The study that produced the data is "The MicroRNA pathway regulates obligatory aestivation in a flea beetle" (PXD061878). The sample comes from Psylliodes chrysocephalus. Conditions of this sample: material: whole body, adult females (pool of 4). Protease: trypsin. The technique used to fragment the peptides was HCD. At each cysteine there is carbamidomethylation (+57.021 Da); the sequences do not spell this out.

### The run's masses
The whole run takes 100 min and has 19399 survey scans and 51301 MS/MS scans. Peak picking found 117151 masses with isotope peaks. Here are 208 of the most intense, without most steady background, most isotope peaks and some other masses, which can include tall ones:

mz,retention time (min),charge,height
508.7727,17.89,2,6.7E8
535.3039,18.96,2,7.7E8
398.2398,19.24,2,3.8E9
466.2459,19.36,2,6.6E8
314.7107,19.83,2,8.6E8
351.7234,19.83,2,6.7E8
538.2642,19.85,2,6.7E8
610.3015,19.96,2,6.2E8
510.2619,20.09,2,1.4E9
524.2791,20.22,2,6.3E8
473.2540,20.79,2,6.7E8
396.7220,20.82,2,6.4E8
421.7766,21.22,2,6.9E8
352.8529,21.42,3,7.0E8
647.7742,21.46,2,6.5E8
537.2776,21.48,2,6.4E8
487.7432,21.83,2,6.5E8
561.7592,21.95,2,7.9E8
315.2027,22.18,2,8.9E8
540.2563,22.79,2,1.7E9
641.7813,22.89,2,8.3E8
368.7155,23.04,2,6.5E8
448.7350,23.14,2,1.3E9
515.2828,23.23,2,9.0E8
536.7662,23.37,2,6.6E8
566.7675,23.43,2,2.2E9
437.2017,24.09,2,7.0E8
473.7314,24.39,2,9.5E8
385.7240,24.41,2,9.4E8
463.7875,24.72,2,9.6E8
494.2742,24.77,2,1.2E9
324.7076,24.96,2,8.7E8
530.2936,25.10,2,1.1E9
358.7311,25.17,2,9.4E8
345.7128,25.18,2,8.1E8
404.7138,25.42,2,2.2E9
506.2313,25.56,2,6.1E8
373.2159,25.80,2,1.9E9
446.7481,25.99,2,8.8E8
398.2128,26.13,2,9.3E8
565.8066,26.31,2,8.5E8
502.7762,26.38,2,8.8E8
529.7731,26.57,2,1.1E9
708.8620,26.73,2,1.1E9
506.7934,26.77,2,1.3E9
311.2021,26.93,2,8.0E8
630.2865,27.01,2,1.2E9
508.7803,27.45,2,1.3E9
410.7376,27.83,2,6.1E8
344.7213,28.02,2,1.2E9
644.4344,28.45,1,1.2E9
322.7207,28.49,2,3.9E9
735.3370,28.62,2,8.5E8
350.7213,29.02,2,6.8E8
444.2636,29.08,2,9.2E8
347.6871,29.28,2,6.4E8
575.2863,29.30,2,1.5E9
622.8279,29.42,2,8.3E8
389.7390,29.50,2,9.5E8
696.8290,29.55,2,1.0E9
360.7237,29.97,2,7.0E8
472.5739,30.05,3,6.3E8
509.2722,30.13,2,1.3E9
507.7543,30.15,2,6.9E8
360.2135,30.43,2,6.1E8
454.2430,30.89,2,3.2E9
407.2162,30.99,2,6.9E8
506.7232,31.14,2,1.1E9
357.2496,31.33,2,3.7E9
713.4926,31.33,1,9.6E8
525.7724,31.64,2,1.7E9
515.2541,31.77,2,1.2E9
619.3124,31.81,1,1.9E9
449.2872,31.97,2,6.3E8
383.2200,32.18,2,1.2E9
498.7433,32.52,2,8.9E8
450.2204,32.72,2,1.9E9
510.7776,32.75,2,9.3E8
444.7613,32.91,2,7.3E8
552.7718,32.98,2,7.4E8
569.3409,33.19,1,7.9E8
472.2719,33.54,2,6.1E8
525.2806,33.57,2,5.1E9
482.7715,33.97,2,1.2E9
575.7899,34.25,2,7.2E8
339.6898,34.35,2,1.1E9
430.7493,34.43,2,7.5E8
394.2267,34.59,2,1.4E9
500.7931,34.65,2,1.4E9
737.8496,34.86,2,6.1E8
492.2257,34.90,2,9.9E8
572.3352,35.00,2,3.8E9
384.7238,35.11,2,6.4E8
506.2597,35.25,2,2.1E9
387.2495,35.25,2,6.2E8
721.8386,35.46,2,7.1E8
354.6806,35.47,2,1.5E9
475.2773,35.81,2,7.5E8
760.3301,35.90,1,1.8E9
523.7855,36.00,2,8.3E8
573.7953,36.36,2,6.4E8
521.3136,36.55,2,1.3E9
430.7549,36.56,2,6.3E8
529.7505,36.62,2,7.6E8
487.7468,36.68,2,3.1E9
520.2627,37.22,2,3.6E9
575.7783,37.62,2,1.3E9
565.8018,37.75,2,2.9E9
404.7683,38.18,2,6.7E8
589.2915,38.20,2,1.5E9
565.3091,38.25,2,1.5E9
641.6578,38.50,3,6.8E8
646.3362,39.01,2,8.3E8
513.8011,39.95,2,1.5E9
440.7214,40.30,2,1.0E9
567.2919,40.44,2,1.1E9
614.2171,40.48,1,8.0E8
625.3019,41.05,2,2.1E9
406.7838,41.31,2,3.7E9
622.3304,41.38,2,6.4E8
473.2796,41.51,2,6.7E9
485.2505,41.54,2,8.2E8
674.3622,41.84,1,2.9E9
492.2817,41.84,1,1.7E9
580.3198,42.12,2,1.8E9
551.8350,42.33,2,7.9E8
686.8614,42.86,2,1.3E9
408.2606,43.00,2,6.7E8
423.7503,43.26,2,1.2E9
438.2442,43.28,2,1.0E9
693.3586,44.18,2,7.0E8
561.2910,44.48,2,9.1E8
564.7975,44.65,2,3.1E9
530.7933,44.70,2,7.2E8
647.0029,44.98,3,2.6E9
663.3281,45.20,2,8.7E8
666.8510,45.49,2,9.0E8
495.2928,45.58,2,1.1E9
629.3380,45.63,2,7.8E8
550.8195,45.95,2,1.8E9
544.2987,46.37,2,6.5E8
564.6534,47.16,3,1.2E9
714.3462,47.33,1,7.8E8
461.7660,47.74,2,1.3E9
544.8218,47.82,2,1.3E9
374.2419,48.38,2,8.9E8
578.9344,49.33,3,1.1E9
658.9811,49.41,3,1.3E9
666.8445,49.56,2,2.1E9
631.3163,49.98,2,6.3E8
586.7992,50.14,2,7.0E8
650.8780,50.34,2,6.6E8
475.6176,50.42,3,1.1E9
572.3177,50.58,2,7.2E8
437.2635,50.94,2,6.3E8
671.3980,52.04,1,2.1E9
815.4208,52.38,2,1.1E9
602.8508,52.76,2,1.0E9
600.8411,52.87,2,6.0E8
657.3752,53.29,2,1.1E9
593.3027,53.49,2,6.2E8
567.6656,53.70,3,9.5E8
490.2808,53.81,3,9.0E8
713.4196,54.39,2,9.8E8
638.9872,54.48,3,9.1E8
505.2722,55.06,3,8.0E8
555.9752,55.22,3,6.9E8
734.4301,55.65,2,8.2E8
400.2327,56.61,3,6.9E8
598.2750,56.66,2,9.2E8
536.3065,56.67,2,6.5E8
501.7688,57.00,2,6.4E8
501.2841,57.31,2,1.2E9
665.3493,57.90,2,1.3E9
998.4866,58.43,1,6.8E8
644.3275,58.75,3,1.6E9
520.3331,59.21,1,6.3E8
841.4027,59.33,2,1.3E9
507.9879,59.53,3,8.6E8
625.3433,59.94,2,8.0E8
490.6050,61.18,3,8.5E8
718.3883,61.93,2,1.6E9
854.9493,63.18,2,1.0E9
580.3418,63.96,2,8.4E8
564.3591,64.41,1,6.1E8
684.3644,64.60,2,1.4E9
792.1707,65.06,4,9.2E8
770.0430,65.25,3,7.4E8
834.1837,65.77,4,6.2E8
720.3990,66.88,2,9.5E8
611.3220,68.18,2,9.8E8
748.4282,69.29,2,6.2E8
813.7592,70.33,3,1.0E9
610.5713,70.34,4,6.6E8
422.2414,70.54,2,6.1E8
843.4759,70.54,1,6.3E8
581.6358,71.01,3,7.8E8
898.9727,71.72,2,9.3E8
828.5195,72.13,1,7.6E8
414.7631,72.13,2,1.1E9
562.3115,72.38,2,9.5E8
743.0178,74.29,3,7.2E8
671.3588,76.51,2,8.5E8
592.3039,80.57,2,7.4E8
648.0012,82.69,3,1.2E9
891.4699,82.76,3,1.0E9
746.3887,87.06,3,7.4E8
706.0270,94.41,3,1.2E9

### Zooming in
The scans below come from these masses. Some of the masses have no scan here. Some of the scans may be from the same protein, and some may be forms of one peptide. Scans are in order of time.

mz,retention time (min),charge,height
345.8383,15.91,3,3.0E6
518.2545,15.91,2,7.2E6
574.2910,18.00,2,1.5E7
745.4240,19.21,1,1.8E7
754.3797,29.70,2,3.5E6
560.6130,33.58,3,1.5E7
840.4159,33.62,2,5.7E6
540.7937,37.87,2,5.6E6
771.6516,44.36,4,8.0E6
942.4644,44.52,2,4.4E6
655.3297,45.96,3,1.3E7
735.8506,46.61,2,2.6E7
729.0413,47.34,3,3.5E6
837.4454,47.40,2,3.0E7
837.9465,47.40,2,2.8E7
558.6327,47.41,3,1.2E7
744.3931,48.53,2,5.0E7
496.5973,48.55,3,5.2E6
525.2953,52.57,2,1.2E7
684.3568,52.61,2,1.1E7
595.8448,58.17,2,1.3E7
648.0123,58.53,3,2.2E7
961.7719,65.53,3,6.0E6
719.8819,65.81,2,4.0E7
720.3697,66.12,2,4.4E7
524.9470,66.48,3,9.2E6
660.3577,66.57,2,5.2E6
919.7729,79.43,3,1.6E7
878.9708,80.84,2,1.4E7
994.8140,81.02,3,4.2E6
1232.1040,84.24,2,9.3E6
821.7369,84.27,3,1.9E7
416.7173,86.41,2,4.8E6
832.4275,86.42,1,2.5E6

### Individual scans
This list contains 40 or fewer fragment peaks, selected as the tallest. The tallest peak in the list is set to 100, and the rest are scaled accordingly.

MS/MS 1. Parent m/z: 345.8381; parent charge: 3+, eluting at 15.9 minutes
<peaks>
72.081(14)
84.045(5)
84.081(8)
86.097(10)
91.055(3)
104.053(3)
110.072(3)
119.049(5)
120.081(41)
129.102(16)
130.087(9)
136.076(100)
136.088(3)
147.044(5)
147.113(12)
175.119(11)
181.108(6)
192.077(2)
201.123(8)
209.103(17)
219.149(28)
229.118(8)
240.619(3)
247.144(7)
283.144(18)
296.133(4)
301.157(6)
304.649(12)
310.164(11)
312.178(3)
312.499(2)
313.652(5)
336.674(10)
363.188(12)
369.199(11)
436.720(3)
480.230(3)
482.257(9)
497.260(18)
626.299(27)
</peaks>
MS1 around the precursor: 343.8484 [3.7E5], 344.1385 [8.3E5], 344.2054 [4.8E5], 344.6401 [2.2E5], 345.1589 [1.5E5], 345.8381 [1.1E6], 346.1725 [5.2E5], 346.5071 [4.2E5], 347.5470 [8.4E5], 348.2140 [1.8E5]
Peptide: YFVEQGHR
Est. probability: 0.99
From: Aspartate aminotransferase (PSYICH_LOCUS13423, A0A9P0D3T5)
Assignments:
y1: 175.119
y2: 312.178
y3: 369.199
y4: 497.260
y5: 626.299
y5 2+: 313.652
y6 2+: 363.188
y7 2+: 436.720
y4-NH3: 480.230
y4-NH3 2+: 240.619
y5-H2O 2+: 304.649
a2: 283.144
int(VE-CO): 201.123
int(FV-CO): 219.149
int(VE): 229.118
int(FV): 247.144
immonium V: 72.081
immonium E-H2O: 84.045
immonium H: 110.072
immonium F: 120.081
immonium Y: 136.076

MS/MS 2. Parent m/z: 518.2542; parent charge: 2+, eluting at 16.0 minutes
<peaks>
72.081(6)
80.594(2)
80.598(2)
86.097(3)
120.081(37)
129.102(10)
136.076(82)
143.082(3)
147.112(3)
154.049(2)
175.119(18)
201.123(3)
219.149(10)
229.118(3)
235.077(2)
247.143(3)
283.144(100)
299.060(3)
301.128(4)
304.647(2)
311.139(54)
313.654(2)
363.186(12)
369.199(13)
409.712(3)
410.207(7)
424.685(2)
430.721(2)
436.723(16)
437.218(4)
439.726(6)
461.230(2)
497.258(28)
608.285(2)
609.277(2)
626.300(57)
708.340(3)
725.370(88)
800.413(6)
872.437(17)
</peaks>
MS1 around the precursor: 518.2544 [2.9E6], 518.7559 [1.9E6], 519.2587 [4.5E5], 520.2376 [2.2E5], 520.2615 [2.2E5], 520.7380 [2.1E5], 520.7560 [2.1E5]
The same neutral mass as scan 1, at another charge and at about the same time. Recurring here: that scan's y1, y3, y4, y5, y5 2+, y6 2+ and y7 2+.
Peptide: YFVEQGHR
Est. probability: 0.99
From: Aspartate aminotransferase (PSYICH_LOCUS13423, A0A9P0D3T5)
Assignments:
y1: 175.119
y3: 369.199
y4: 497.258
y5: 626.300
y5 2+: 313.654
y6: 725.370
y6 2+: 363.186
y7: 872.437
y7 2+: 436.723
b2: 311.139
b3: 410.207
y5-H2O: 608.285
y5-NH3: 609.277
y5-H2O 2+: 304.647
y6-NH3: 708.340
a2: 283.144
int(VE-CO): 201.123
int(FV-CO): 219.149
int(VE): 229.118
int(FV): 247.143
immonium V: 72.081
immonium F: 120.081
immonium Y: 136.076

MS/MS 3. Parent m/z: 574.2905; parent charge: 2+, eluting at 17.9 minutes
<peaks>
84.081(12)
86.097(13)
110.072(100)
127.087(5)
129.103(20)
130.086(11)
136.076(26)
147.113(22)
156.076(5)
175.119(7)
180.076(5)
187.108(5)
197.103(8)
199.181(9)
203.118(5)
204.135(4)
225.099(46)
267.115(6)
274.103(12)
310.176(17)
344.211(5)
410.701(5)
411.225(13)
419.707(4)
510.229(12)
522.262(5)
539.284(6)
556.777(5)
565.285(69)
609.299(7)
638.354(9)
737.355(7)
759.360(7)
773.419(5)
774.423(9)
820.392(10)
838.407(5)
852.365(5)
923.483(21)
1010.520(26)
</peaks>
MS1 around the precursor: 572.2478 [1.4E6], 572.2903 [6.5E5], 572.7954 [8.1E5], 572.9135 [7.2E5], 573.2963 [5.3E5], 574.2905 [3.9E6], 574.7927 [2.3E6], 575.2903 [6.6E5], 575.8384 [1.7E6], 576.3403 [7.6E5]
Peptide: HSGLDVQTYK
Est. probability: 0.99
From: Aspartate aminotransferase (PSYICH_LOCUS13423, A0A9P0D3T5)
Assignments:
y1: 147.113
y2: 310.176
y3: 411.225
y4: 539.284
y5: 638.354
y8: 923.483
y9: 1010.520
b2: 225.099
b5: 510.229
b6: 609.299
b7: 737.355
b8: 838.407
b8 2+: 419.707
y1-H2O: 129.103
y1-NH3: 130.086
y4-NH3: 522.262
b8-H2O: 820.392
b8-H2O 2+: 410.701
a2: 197.103
prec-H2O 2+: 565.285
immonium K-NH3: 84.081
immonium L/I: 86.097
immonium H: 110.072
immonium Y: 136.076

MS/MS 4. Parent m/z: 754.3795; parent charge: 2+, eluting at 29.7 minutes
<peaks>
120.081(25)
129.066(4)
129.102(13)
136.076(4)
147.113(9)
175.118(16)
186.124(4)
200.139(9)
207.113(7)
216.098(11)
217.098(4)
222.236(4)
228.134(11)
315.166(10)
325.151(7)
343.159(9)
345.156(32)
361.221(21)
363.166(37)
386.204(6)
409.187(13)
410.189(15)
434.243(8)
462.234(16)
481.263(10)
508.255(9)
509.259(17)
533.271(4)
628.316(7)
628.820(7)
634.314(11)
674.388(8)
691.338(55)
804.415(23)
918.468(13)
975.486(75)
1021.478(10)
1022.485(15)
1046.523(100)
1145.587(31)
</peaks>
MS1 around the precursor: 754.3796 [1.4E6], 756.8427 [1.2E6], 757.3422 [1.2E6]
Peptide: FSQVAGNLGSADSVR
Est. probability: 0.99
From: Catalase (PSYICH_LOCUS2664, A0A9P0CLA0)
Assignments:
y1: 175.118
y3: 361.221
y6: 634.314
y7: 691.338
y8: 804.415
y9: 918.468
y10: 975.486
y11: 1046.523
y12: 1145.587
b3: 363.166
b4: 462.234
b5: 533.271
y13-H2O 2+: 628.316
y13-NH3 2+: 628.820
b2-H2O: 217.098
b3-H2O: 345.156
a2: 207.113
a4: 434.243
int(AG): 129.066
int(QV-CO): 200.139
int(SQ): 216.098
int(QV): 228.134
int(SQV): 315.166
int(SQVA): 386.204
immonium F: 120.081

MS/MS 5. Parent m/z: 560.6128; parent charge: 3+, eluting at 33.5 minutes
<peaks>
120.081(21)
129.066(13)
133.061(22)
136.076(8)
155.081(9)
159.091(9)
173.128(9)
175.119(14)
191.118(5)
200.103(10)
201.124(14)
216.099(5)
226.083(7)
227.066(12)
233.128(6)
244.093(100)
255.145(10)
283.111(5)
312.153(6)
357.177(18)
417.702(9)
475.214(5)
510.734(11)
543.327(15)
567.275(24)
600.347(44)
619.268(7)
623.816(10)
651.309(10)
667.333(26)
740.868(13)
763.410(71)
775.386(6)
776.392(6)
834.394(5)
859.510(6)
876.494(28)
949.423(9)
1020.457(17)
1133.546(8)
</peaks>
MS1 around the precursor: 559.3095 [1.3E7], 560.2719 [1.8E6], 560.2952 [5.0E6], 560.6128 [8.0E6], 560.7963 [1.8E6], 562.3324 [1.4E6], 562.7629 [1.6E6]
Peptide: AGAFSIIADSKEEADR
Est. probability: 0.99
From: Aspartate aminotransferase (PSYICH_LOCUS13423, A0A9P0D3T5)
Assignments:
y1: 175.119
y5: 619.268
y7: 834.394
y7 2+: 417.702
y8: 949.423
y8 2+: 475.214
y9: 1020.457
y9 2+: 510.734
y10: 1133.546
y10 2+: 567.275
y11 2+: 623.816
y12 2+: 667.333
y13 2+: 740.868
y14 2+: 776.392
b2: 129.066
b3: 200.103
immonium F: 120.081

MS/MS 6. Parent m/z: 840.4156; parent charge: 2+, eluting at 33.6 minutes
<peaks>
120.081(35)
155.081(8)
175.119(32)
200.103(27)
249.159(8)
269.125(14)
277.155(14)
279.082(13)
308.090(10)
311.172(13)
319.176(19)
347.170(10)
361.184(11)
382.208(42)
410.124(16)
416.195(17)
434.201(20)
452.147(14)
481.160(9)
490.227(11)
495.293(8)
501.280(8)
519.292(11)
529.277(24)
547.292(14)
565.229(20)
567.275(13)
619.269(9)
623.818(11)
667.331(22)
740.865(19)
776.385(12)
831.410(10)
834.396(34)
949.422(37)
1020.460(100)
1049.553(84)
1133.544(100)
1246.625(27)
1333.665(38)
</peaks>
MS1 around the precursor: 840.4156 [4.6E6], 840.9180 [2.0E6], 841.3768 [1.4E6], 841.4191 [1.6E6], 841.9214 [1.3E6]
The same neutral mass as scan 5, at another charge and at about the same time. Shared peaks include that scan's y8, y9, y10, y10 2+, y11 2+, y12 2+, y13 2+ and y14 2+.
Peptide: AGAFSIIADSKEEADR
Est. probability: 0.99
From: Aspartate aminotransferase (PSYICH_LOCUS13423, A0A9P0D3T5)
Assignments:
y1: 175.119
y3: 361.184
y4: 490.227
y5: 619.269
y7: 834.396
y8: 949.422
y9: 1020.460
y10: 1133.544
y10 2+: 567.275
y11: 1246.625
y11 2+: 623.818
y12: 1333.665
y12 2+: 667.331
y13 2+: 740.865
y14 2+: 776.385
b3: 200.103
b4: 347.170
b5: 434.201
b6: 547.292
b5-H2O: 416.195
b6-H2O: 529.277
a4: 319.176
a6: 519.292
prec-H2O 2+: 831.410
immonium F: 120.081

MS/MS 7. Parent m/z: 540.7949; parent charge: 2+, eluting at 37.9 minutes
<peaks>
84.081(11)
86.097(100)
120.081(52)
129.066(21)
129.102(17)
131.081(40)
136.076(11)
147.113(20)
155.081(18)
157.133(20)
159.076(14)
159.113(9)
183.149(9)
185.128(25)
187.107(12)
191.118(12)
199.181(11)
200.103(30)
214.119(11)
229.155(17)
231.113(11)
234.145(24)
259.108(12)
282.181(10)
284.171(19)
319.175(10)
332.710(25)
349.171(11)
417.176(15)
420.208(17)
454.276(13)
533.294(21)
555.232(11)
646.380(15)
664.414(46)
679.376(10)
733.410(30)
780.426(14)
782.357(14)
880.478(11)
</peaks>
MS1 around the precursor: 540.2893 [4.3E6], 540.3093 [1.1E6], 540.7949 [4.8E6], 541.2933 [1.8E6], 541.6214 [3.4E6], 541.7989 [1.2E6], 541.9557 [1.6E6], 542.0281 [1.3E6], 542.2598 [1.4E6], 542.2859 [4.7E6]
Peptide: AGAFSIIADSK selected as M+1
Est. probability: 0.99
From: Aspartate aminotransferase (PSYICH_LOCUS13423, A0A9P0D3T5)
Assignments:
y1: 147.113
y2: 234.145
y3: 349.171
y4: 420.208
y5: 533.294
y6: 646.380
y7: 733.410
y8: 880.478
b2: 129.066
b3: 200.103
y1-H2O: 129.102
int(IA-CO): 157.133
int(IA): 185.128
immonium K-NH3: 84.081
immonium L/I: 86.097
immonium F: 120.081

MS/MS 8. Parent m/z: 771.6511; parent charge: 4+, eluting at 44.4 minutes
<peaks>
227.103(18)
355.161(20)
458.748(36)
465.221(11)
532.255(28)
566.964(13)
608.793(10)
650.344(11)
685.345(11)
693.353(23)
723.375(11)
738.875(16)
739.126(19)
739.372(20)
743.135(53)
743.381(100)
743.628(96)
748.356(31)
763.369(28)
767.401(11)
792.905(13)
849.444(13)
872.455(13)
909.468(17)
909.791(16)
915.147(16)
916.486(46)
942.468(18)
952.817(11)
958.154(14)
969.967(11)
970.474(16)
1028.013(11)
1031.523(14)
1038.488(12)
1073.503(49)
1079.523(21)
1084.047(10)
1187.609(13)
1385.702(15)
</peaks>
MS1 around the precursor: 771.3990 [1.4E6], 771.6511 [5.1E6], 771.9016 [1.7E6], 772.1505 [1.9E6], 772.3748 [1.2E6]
Peptide: IPEQSIILLHACAHNPTGVDPTKEQWK selected as M+1
Est. probability: 0.90
From: Aspartate aminotransferase (PSYICH_LOCUS13423, A0A9P0D3T5)
Assignments:
y7: 916.486
y7 2+: 458.748
y8: 1031.523
y10: 1187.609
y12: 1385.702
y12 2+: 693.353
y17 2+: 969.967
y18 2+: 1038.488
y23 3+: 872.455
y24 3+: 915.147
y25 3+: 958.154
y26 4+: 743.135
b15 2+: 849.444
b20 2+: 1084.047
b6-H2O: 650.344
int(PEQ): 355.161
y26 4+ M+1: 743.381
y26 4+ M+2: 743.628
y17 2+ M+1: 970.474

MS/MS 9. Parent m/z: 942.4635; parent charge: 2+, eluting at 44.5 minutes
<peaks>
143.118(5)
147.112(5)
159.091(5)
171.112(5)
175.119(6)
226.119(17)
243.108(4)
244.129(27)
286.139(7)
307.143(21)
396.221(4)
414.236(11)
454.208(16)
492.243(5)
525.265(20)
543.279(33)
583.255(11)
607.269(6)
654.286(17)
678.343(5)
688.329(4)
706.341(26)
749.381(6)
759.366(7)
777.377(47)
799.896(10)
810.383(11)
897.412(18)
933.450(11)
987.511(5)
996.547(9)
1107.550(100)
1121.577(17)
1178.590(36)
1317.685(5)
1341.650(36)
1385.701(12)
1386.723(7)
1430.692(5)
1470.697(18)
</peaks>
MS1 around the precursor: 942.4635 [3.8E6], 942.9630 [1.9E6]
Peptide: GLDKEYAPISGVAEFCK
Est. probability: 0.99
From: Aspartate aminotransferase (PSYICH_LOCUS13423, A0A9P0D3T5)
Assignments:
y1: 147.112
y2: 307.143
y3: 454.208
y4: 583.255
y5: 654.286
y7: 810.383
y8: 897.412
y10: 1107.550
y11: 1178.590
y12: 1341.650
y13: 1470.697
y14 2+: 799.896
b2: 171.112
b3: 286.139
b4: 414.236
b5: 543.279
b6: 706.341
b7: 777.377
b9: 987.511
b14: 1430.692
b4-H2O: 396.221
b5-H2O: 525.265
b6-H2O: 688.329
b7-H2O: 759.366
a2: 143.118
a6: 678.343
a7: 749.381
prec-H2O 2+: 933.450
int(DK): 244.129
int(KEYA): 492.243

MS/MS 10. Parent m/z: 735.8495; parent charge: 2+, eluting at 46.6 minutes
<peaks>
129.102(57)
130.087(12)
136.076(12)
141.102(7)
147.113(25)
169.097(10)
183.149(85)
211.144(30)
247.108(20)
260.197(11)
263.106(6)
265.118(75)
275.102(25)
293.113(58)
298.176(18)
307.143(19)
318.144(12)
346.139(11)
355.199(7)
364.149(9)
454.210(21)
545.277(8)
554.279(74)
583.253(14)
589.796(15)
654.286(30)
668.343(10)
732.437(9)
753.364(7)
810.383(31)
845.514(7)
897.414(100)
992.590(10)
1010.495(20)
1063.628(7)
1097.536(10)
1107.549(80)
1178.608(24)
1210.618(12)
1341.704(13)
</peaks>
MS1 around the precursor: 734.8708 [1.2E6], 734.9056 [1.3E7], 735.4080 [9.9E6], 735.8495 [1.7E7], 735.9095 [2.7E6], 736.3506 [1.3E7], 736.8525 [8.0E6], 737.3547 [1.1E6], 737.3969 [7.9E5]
Relative to scan 9, the neutral mass is about 413.23 Da lighter. Recurring here: scan 9's y1, y2, y3, y4, y5, y7, y8 and y10. Shifted by that mass: scan 9's b6 to 293.113 (b2 here), b7 to 364.149 (b3 here).
Peptide: EYAPISGVAEFCK
Est. probability: 0.99
From: Aspartate aminotransferase (PSYICH_LOCUS13423, A0A9P0D3T5)
Assignments:
y1: 147.113
y2: 307.143
y3: 454.210
y4: 583.253
y5: 654.286
y6: 753.364
y7: 810.383
y8: 897.414
y9: 1010.495
y10: 1107.549
y10 2+: 554.279
y11 2+: 589.796
b2: 293.113
b3: 364.149
y1-H2O: 129.102
y1-NH3: 130.087
y10-H2O 2+: 545.277
b2-H2O: 275.102
b3-H2O: 346.139
a2: 265.118
int(AP-CO): 141.102
int(AP): 169.097
int(PI-CO): 183.149
int(PI): 211.144
int(PIS): 298.176
int(PISG): 355.199
immonium Y: 136.076

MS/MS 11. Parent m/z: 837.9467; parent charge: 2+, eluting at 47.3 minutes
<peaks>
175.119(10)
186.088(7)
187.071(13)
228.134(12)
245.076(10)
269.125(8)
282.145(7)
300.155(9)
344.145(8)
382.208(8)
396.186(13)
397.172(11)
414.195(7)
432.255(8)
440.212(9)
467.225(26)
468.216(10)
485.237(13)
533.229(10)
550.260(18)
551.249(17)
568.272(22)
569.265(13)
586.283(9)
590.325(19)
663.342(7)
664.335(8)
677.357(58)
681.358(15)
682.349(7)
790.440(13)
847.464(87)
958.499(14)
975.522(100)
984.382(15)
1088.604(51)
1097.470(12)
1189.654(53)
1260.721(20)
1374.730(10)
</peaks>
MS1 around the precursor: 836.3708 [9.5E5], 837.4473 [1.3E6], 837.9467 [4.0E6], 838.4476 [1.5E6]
Peptide: EGLNATIQGISGTGSLR selected as M+1
Est. probability: 0.99
From: Aspartate aminotransferase (PSYICH_LOCUS13423, A0A9P0D3T5)
Assignments:
y1: 175.119
y4: 432.255
y6: 590.325
y7: 677.357
y8: 790.440
y9: 847.464
y10: 975.522
y11: 1088.604
y12: 1189.654
y14: 1374.730
b2: 187.071
b3: 300.155
b4: 414.195
b5: 485.237
b6: 586.283
y10-NH3: 958.499
b3-H2O: 282.145
b4-H2O: 396.186
b4-NH3: 397.172
b5-H2O: 467.225
b6-H2O: 568.272
b7-H2O: 681.358
int(NA): 186.088
int(LN): 228.134

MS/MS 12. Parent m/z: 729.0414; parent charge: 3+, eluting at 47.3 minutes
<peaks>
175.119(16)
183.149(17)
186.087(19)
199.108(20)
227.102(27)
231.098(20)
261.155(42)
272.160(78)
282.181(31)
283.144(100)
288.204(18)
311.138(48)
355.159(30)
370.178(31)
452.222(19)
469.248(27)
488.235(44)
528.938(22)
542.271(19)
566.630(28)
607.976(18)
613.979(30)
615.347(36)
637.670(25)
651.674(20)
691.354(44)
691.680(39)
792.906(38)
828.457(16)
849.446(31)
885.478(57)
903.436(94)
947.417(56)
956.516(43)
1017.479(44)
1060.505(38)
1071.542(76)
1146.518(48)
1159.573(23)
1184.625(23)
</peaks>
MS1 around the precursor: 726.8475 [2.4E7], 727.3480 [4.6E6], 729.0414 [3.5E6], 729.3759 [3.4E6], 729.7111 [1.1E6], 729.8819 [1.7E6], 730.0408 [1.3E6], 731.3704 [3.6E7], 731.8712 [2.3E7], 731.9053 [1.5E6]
Peptide: IPEQSIILLHACAHNPTGVD
Est. probability: 0.35
From: Aspartate aminotransferase (PSYICH_LOCUS13423, A0A9P0D3T5), if the peptide is right
Assignments:
y5: 488.235
y7 2+: 370.178
b15 2+: 849.446
a2: 183.149

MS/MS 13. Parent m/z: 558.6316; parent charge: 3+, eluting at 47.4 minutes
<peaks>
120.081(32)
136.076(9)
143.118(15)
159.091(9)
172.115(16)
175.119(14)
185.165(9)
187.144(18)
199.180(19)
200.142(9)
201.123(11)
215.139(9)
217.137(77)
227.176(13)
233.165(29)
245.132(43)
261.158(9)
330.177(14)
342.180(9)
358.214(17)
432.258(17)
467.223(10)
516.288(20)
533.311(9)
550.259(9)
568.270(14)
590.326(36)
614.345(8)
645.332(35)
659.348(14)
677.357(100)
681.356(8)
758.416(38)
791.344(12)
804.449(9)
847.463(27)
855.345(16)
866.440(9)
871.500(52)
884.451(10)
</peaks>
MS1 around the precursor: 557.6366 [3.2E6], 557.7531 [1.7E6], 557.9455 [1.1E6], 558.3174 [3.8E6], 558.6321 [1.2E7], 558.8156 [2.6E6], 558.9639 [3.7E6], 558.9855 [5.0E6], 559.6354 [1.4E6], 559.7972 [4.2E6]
Peptide: EGLNATIQGISGTGSLR
Est. probability: 0.90
From: Aspartate aminotransferase (PSYICH_LOCUS13423, A0A9P0D3T5)
Assignments:
y1: 175.119
y4: 432.258
y6: 590.326
y7: 677.357
y9: 847.463
b9: 884.451
y7-H2O: 659.348
y7-H2O 2+: 330.177
b5-H2O: 467.223
b6-H2O: 568.270
b7-H2O: 681.356
b9-H2O: 866.440

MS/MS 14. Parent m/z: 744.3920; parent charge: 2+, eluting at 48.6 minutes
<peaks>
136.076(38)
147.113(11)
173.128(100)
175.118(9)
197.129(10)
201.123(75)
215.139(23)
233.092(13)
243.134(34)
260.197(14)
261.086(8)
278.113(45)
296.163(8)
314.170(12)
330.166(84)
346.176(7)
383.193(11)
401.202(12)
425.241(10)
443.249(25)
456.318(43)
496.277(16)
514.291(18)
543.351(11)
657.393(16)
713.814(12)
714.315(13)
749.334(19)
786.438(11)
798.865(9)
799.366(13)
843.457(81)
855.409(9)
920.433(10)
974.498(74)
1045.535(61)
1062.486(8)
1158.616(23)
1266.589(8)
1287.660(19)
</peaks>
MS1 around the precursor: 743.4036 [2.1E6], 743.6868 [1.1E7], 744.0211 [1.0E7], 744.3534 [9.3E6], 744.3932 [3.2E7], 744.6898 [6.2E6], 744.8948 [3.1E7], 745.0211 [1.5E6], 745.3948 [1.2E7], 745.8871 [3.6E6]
Peptide: SIELAMGENSPVLK
Est. probability: 0.99
From: Aspartate aminotransferase (PSYICH_LOCUS13423, A0A9P0D3T5)
Assignments:
y1: 147.113
y2: 260.197
y4: 456.318
y5: 543.351
y6: 657.393
y7: 786.438
y8: 843.457
y9: 974.498
y10: 1045.535
y11: 1158.616
y12: 1287.660
b2: 201.123
b3: 330.166
b4: 443.249
b5: 514.291
b4-H2O: 425.241
b5-H2O: 496.277
a2: 173.128
int(PV): 197.129
int(IE-CO): 215.139
int(IE): 243.134
int(ELA-H2O): 296.163
int(ELA): 314.170

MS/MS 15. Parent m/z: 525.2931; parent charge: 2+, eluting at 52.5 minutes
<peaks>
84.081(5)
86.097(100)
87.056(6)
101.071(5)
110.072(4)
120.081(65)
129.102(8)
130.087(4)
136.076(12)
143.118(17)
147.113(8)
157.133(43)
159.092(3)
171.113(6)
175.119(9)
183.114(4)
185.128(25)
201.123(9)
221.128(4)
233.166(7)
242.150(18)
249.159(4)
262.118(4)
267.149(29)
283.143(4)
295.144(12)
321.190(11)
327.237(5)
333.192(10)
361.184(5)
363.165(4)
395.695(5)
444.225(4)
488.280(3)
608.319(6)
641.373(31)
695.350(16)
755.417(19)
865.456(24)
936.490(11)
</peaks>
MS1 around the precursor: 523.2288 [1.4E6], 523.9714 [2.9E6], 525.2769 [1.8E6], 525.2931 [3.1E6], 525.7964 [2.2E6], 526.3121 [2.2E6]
Peptide: LAGLSFQWK
Est. probability: 0.99
From: Protein yellow (PSYICH_LOCUS2014, A0A9P0G5F6)
Assignments:
y1: 147.113
y2: 333.192
y4: 608.319
y5: 695.350
y7: 865.456
y8: 936.490
b2: 185.128
b3: 242.150
y1-H2O: 129.102
y1-NH3: 130.087
y3-NH3: 444.225
a2: 157.133
int(GL-CO): 143.118
int(GL): 171.113
int(LS-H2O): 183.114
int(LS): 201.123
int(SFQ): 363.165
immonium K-NH3: 84.081
immonium L/I: 86.097
immonium Q: 101.071
immonium F: 120.081
immonium W: 159.092

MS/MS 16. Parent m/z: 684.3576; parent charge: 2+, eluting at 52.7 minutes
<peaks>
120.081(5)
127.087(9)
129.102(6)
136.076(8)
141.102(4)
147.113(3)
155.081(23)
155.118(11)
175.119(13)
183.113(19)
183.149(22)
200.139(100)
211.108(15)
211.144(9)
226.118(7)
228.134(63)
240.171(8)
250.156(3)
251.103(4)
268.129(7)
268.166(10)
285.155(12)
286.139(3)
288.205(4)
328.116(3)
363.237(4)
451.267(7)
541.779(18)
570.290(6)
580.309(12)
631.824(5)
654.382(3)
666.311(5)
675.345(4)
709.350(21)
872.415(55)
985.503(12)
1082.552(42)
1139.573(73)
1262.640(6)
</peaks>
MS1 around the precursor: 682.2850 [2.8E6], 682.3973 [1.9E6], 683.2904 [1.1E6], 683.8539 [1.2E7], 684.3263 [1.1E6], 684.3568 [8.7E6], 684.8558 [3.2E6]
Peptide: no confident match

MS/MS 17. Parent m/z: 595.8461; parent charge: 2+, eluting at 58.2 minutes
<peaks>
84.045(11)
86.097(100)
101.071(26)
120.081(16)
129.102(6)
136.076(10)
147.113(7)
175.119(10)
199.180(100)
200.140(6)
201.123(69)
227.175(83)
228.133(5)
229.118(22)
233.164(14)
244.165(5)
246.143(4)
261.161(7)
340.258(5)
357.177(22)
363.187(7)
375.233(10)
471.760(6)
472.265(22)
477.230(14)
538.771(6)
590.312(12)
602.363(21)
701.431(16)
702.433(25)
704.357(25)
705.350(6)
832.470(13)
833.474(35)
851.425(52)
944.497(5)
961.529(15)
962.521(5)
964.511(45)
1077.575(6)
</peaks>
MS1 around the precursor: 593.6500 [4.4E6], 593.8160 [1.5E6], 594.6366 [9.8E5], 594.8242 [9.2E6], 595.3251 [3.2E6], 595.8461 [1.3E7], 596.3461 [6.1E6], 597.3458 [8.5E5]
Peptide: LLIFNLNTDK
Est. probability: 0.90
From: Protein yellow (PSYICH_LOCUS2014, A0A9P0G5F6)
Assignments:
y1: 147.113
y3: 363.187
y4: 477.230
y5: 590.312
y6: 704.357
y7: 851.425
y8: 964.511
b2: 227.175
b3: 340.258
y1-H2O: 129.102
a2: 199.180
int(NL-CO): 200.140
int(NL): 228.133
int(IF-CO): 233.164
int(IF): 261.161
immonium L/I: 86.097
immonium F: 120.081
Another precursor seems to contribute: DLQMVNISLR, 2+, precursor 594.82. Ions: y1 175.119, b2 229.118, b3 357.177, y3 375.233, y5 602.363, y6 701.431, y7 832.470

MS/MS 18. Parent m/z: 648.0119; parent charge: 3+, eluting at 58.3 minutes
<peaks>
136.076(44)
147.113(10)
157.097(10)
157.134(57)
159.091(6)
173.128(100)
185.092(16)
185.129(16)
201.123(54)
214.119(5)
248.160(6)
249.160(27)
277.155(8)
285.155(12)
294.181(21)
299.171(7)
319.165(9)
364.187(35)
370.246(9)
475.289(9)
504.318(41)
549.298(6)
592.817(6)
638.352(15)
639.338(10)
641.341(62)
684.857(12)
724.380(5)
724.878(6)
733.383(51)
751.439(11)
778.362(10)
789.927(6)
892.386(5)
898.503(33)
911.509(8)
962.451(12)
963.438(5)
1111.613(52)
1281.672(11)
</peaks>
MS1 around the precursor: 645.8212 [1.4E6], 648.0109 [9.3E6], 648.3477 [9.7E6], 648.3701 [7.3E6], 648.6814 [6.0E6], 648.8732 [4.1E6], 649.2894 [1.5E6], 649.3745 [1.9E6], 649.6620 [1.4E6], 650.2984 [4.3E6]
Peptide: TVYLPSPSWGNHVPIFK
Est. probability: 0.99
From: Aspartate aminotransferase (PSYICH_LOCUS13423, A0A9P0D3T5)
Assignments:
y1: 147.113
y2: 294.181
y4: 504.318
y8: 911.509
y9 2+: 549.298
y10 2+: 592.817
y11: 1281.672
y11 2+: 641.341
y12 2+: 684.857
y13 2+: 733.383
y14 2+: 789.927
b2: 201.123
b3: 364.187
y2-NH3: 277.155
y13-H2O 2+: 724.380
a2: 173.128
int(PS-CO): 157.097
int(PS): 185.092
immonium Y: 136.076
immonium W: 159.091
y13-H2O 2+ M+1: 724.878
Another precursor seems to contribute: AIGGVFLYNITK, 2+, precursor 648.37. Ions: b2 185.129, y2 248.160, b4 299.171, y4 475.289, y5 638.352, y6 751.439, y7 898.503, y10 1111.613

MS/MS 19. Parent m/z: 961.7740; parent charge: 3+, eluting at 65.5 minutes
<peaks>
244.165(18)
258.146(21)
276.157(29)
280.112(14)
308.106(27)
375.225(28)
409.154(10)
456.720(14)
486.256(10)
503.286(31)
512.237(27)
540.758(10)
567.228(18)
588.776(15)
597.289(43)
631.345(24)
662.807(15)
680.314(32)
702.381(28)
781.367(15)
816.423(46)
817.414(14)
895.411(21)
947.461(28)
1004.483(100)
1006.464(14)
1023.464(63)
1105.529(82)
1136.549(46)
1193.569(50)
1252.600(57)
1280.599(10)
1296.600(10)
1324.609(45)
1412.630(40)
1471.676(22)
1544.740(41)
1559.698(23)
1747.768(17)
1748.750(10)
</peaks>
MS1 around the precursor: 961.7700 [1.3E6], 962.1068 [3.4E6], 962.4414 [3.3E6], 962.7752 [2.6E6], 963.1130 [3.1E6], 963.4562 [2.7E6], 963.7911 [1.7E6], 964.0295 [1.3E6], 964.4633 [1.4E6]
Peptide: NWEHITNQIGMFCFTGMNAQQVEK
Est. probability: 0.99
From: Aspartate aminotransferase (PSYICH_LOCUS13423, A0A9P0D3T5)
Assignments:
y2: 276.157
y3: 375.225
y4: 503.286
y5: 631.345
y6: 702.381
y7: 816.423
y8: 947.461
y9: 1004.483
y10: 1105.529
y11: 1252.600
y12: 1412.630
y13: 1559.698
y15: 1747.768
b4: 567.228
b5: 680.314
b6: 781.367
b7: 895.411
b8: 1023.464
b8 2+: 512.237
b9: 1136.549
b10: 1193.569
b10 2+: 597.289
b11: 1324.609
b11 2+: 662.807
b12: 1471.676
y2-H2O: 258.146
y4-NH3: 486.256
b10-NH3 2+: 588.776
int(FC-CO): 280.112
int(FC): 308.106
int(CFT): 409.154

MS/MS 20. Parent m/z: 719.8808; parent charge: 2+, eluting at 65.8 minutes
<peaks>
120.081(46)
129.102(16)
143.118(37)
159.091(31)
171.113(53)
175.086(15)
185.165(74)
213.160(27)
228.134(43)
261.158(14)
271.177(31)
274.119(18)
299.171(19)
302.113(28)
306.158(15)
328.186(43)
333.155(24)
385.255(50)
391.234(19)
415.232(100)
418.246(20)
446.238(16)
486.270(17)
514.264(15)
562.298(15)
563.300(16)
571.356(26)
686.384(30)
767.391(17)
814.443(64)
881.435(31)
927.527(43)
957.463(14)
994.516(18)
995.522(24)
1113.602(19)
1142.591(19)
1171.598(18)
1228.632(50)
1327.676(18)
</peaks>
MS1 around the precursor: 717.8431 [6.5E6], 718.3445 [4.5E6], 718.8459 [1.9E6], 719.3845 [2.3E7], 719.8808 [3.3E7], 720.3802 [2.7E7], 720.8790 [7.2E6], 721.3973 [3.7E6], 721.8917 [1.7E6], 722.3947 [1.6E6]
Peptide: IGGAFLNGFFPGNK
Est. probability: 0.99
From: Aspartate aminotransferase (PSYICH_LOCUS13423, A0A9P0D3T5)
Assignments:
y2: 261.158
y4: 415.232
y5: 562.298
b2: 171.113
b3: 228.134
b4: 299.171
b5: 446.238
y1-H2O: 129.102
a2: 143.118
a4: 271.177
a5: 418.246
int(GGAF): 333.155
immonium F: 120.081

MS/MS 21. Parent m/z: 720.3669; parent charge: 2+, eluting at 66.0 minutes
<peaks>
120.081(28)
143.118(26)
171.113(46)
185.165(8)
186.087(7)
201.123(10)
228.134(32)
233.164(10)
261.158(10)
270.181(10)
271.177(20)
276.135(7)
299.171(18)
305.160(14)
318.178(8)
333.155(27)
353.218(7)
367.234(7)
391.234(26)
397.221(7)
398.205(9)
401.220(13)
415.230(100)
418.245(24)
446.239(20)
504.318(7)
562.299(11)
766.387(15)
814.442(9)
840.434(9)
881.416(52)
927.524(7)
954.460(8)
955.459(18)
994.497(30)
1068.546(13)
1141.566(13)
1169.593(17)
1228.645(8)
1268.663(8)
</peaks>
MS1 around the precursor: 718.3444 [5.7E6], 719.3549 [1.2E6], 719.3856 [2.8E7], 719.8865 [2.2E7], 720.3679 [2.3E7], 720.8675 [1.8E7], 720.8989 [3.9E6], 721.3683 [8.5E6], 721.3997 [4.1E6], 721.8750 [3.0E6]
Compared with scan 20, the neutral mass is about 0.97 Da heavier. The peaks in common include that scan's b2, b3, b4, b5, y2, y4 and y5.
Peptide: IGGAFLN(deam)GFFPGNK
Est. probability: 0.99
From: Aspartate aminotransferase (PSYICH_LOCUS13423, A0A9P0D3T5)
Assignments:
y2: 261.158
y3: 318.178
y4: 415.230
y5: 562.299
y7: 766.387
y8: 881.416
y9: 994.497
y10: 1141.566
b2: 171.113
b3: 228.134
b4: 299.171
b5: 446.239
y4-H2O: 397.221
y4-NH3: 398.205
a2: 143.118
a4: 271.177
a5: 418.245
int(GGA): 186.087
int(GAF): 276.135
int(GGAF): 333.155
immonium F: 120.081

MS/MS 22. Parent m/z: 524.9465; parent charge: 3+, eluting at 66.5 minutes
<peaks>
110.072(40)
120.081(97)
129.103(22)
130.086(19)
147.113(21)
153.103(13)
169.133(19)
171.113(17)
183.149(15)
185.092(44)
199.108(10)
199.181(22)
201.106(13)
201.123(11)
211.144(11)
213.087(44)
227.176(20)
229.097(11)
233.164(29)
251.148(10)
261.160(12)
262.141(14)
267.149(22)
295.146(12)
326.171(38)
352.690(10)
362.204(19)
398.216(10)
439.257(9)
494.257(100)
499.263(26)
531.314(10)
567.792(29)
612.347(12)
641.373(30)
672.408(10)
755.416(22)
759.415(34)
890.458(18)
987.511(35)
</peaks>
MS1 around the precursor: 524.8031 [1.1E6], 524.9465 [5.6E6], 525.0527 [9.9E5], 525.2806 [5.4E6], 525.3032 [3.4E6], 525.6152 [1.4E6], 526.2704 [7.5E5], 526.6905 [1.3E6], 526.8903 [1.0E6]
Peptide: DPILFPMFIHSQK
Est. probability: 0.99
From: Catalase (PSYICH_LOCUS2664, A0A9P0CLA0)
Assignments:
y1: 147.113
y3: 362.204
y4: 499.263
y5: 612.347
y6: 759.415
y7: 890.458
y8: 987.511
y8 2+: 494.257
y9 2+: 567.792
b2: 213.087
b3: 326.171
b4: 439.257
y1-H2O: 129.103
y1-NH3: 130.086
a2: 185.092
int(PI-CO): 183.149
int(IL-CO): 199.181
int(PI): 211.144
int(IL): 227.176
int(LF-CO): 233.164
int(IH): 251.148
int(LF): 261.160
int(FIH): 398.216
immonium H: 110.072
immonium F: 120.081

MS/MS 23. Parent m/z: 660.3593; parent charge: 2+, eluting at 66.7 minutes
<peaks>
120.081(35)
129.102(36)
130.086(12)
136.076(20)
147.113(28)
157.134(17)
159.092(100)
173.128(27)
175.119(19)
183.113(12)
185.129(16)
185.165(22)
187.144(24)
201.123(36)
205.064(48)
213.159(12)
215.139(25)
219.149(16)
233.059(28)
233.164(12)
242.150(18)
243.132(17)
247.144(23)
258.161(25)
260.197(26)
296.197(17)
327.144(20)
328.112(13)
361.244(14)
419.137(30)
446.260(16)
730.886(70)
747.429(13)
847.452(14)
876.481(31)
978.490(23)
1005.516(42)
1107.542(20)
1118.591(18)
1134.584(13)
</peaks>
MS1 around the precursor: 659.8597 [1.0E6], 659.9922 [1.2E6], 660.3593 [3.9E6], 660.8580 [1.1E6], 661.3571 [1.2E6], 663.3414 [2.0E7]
Peptide: unknown

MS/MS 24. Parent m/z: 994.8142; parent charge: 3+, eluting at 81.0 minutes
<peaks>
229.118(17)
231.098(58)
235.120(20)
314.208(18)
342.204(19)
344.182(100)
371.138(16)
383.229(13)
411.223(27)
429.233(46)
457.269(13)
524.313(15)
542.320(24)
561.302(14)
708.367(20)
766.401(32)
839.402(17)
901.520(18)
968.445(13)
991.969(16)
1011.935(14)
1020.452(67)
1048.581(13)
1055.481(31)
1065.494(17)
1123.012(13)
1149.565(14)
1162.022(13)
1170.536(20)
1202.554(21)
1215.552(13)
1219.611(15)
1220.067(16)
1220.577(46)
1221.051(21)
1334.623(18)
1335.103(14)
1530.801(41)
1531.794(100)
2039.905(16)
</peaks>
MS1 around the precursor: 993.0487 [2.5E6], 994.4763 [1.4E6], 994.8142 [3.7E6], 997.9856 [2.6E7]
Peptide: SLLDLVNSVPHMTNEQFSEMFNSNVK selected as M+2
Est. probability: 0.90
From: Eukaryotic translation initiation factor 3 subunit F (PSYICH_LOCUS5008, A0A9P0GBX3)
Assignments:
y5: 561.302
y6: 708.367
y7: 839.402
y8: 968.445
y9: 1055.481
y10: 1202.554
y17: 2039.905
y17 2+: 1020.452
y20 2+: 1170.536
y21 2+: 1220.067
b3: 314.208
b4: 429.233
b5: 542.320
y17-NH3 2+: 1011.935
y20-NH3 2+: 1162.022
b4-H2O: 411.223
b5-H2O: 524.313
int(LLD): 342.204
y21 2+ M+1: 1220.577

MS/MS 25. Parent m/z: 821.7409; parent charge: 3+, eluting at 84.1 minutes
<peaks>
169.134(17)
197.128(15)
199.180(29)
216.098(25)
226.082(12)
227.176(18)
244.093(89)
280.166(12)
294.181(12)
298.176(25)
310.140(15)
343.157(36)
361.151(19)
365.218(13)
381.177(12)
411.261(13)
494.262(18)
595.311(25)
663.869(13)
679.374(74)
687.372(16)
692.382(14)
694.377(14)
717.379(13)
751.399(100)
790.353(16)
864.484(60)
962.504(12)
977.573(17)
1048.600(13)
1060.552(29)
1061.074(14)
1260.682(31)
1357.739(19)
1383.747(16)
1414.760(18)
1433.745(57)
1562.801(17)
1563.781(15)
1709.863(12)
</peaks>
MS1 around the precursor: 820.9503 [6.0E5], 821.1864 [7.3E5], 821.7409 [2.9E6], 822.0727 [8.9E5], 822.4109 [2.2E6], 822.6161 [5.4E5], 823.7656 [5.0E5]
Peptide: SSWWSGVQMGPPDAILGVTEAFK
Est. probability: 0.99
From: Aspartate aminotransferase (PSYICH_LOCUS13423, A0A9P0D3T5)
Assignments:
y2: 294.181
y3: 365.218
y4: 494.262
y5: 595.311
y6: 694.377
y7: 751.399
y8: 864.484
y9: 977.573
y10: 1048.600
y12: 1260.682
y13: 1357.739
y13 2+: 679.374
y14: 1414.760
b3: 361.151
b7: 790.353
int(IL-CO): 199.180
int(IL): 227.176
int(PPD): 310.140
int(PPDA): 381.177

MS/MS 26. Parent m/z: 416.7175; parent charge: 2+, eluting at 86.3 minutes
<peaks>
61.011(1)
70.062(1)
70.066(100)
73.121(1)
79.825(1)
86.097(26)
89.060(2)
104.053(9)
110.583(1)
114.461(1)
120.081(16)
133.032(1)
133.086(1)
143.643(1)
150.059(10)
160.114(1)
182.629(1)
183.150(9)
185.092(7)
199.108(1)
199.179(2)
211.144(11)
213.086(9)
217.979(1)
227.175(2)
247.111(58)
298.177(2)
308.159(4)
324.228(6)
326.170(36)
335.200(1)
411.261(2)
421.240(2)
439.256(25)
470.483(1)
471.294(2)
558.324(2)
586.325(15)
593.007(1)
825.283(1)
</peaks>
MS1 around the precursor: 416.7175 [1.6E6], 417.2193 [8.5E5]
Relative to scan 22, the neutral mass is about 740.40 Da lighter. The peaks in common include that scan's b2, b3 and b4. Shifted by that mass: scan 22's y7 to 150.059 (y1 here), y8 to 247.111 (y2 here).
Peptide: DPILFPM
Est. probability: 0.95
From: Catalase (PSYICH_LOCUS2664, A0A9P0CLA0)
Assignments:
y1: 150.059
y2: 247.111
b2: 213.086
b3: 326.170
b4: 439.256
b5: 586.325
b3-H2O: 308.159
b4-H2O: 421.240
a2: 185.092
a3: 298.177
a4: 411.261
int(PI-CO): 183.150
int(IL-CO): 199.179
int(PI): 211.144
int(IL): 227.175
int(PIL): 324.228
int(PILF): 471.294
immonium P: 70.066
immonium L/I: 86.097
immonium M: 104.053
immonium F: 120.081

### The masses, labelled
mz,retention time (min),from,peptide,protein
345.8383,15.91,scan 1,YFVEQGHR,Aspartate aminotransferase (A0A9P0D3T5)
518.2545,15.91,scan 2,YFVEQGHR,Aspartate aminotransferase (A0A9P0D3T5)
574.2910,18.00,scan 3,HSGLDVQTYK,Aspartate aminotransferase (A0A9P0D3T5)
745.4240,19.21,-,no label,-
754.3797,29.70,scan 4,FSQVAGNLGSADSVR,Catalase (A0A9P0CLA0)
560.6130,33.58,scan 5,AGAFSIIADSKEEADR,Aspartate aminotransferase (A0A9P0D3T5)
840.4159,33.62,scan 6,AGAFSIIADSKEEADR,Aspartate aminotransferase (A0A9P0D3T5)
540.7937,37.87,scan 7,AGAFSIIADSK selected as M+1,Aspartate aminotransferase (A0A9P0D3T5)
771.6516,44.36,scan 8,IPEQSIILLHACAHNPTGVDPTKEQWK selected as M+1,Aspartate aminotransferase (A0A9P0D3T5)
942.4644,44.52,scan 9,GLDKEYAPISGVAEFCK,Aspartate aminotransferase (A0A9P0D3T5)
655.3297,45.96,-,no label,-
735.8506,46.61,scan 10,EYAPISGVAEFCK,Aspartate aminotransferase (A0A9P0D3T5)
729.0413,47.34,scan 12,IPEQSIILLHACAHNPTGVD (only a guess),"Aspartate aminotransferase (A0A9P0D3T5), if the peptide is right"
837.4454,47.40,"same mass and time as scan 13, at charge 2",EGLNATIQGISGTGSLR,Aspartate aminotransferase (A0A9P0D3T5)
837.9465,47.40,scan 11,EGLNATIQGISGTGSLR selected as M+1,Aspartate aminotransferase (A0A9P0D3T5)
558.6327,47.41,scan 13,EGLNATIQGISGTGSLR,Aspartate aminotransferase (A0A9P0D3T5)
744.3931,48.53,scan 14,SIELAMGENSPVLK,Aspartate aminotransferase (A0A9P0D3T5)
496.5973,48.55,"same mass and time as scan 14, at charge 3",SIELAMGENSPVLK,Aspartate aminotransferase (A0A9P0D3T5)
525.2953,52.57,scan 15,LAGLSFQWK,Protein yellow (A0A9P0G5F6)
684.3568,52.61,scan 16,no label,-
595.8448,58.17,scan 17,LLIFNLNTDK,Protein yellow (A0A9P0G5F6)
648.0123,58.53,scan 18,TVYLPSPSWGNHVPIFK,Aspartate aminotransferase (A0A9P0D3T5)
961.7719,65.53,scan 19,NWEHITNQIGMFCFTGMNAQQVEK,Aspartate aminotransferase (A0A9P0D3T5)
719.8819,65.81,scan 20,IGGAFLNGFFPGNK,Aspartate aminotransferase (A0A9P0D3T5)
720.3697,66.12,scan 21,IGGAFLN(deam)GFFPGNK,Aspartate aminotransferase (A0A9P0D3T5)
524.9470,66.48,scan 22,DPILFPMFIHSQK,Catalase (A0A9P0CLA0)
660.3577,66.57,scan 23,no label,-
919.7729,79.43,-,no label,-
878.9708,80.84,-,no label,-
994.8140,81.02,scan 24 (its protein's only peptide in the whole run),SLLDLVNSVPHMTNEQFSEMFNSNVK selected as M+2,Eukaryotic translation initiation factor 3 subunit F (A0A9P0GBX3) (rests on one peptide)
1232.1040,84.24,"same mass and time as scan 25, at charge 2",SSWWSGVQMGPPDAILGVTEAFK,Aspartate aminotransferase (A0A9P0D3T5)
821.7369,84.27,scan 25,SSWWSGVQMGPPDAILGVTEAFK,Aspartate aminotransferase (A0A9P0D3T5)
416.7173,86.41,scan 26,DPILFPM,Catalase (A0A9P0CLA0)
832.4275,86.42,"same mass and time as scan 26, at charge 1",DPILFPM,Catalase (A0A9P0CLA0)

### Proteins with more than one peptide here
- Scans 1, 2, 3, 5, 6, 7, 8, 9, 10, 11, 13, 14, 18, 19, 20, 21 and 25: 13 peptides of Aspartate aminotransferase (PSYICH_LOCUS13423, A0A9P0D3T5). These scans cover residues 24-46, 85-101, 103-174, 195-221, 257-264, 282-297 and 364-387 of its 424 residues. Scan 12 may belong here too.
- Scans 4, 22 and 26: 3 peptides of Catalase (PSYICH_LOCUS2664, A0A9P0CLA0). These scans cover residues 120-134 and 164-176 of its 516 residues.
- Scans 15 and 17: 2 peptides of Protein yellow (PSYICH_LOCUS2014, A0A9P0G5F6). These scans cover residues 149-158 and 231-239 of its 443 residues.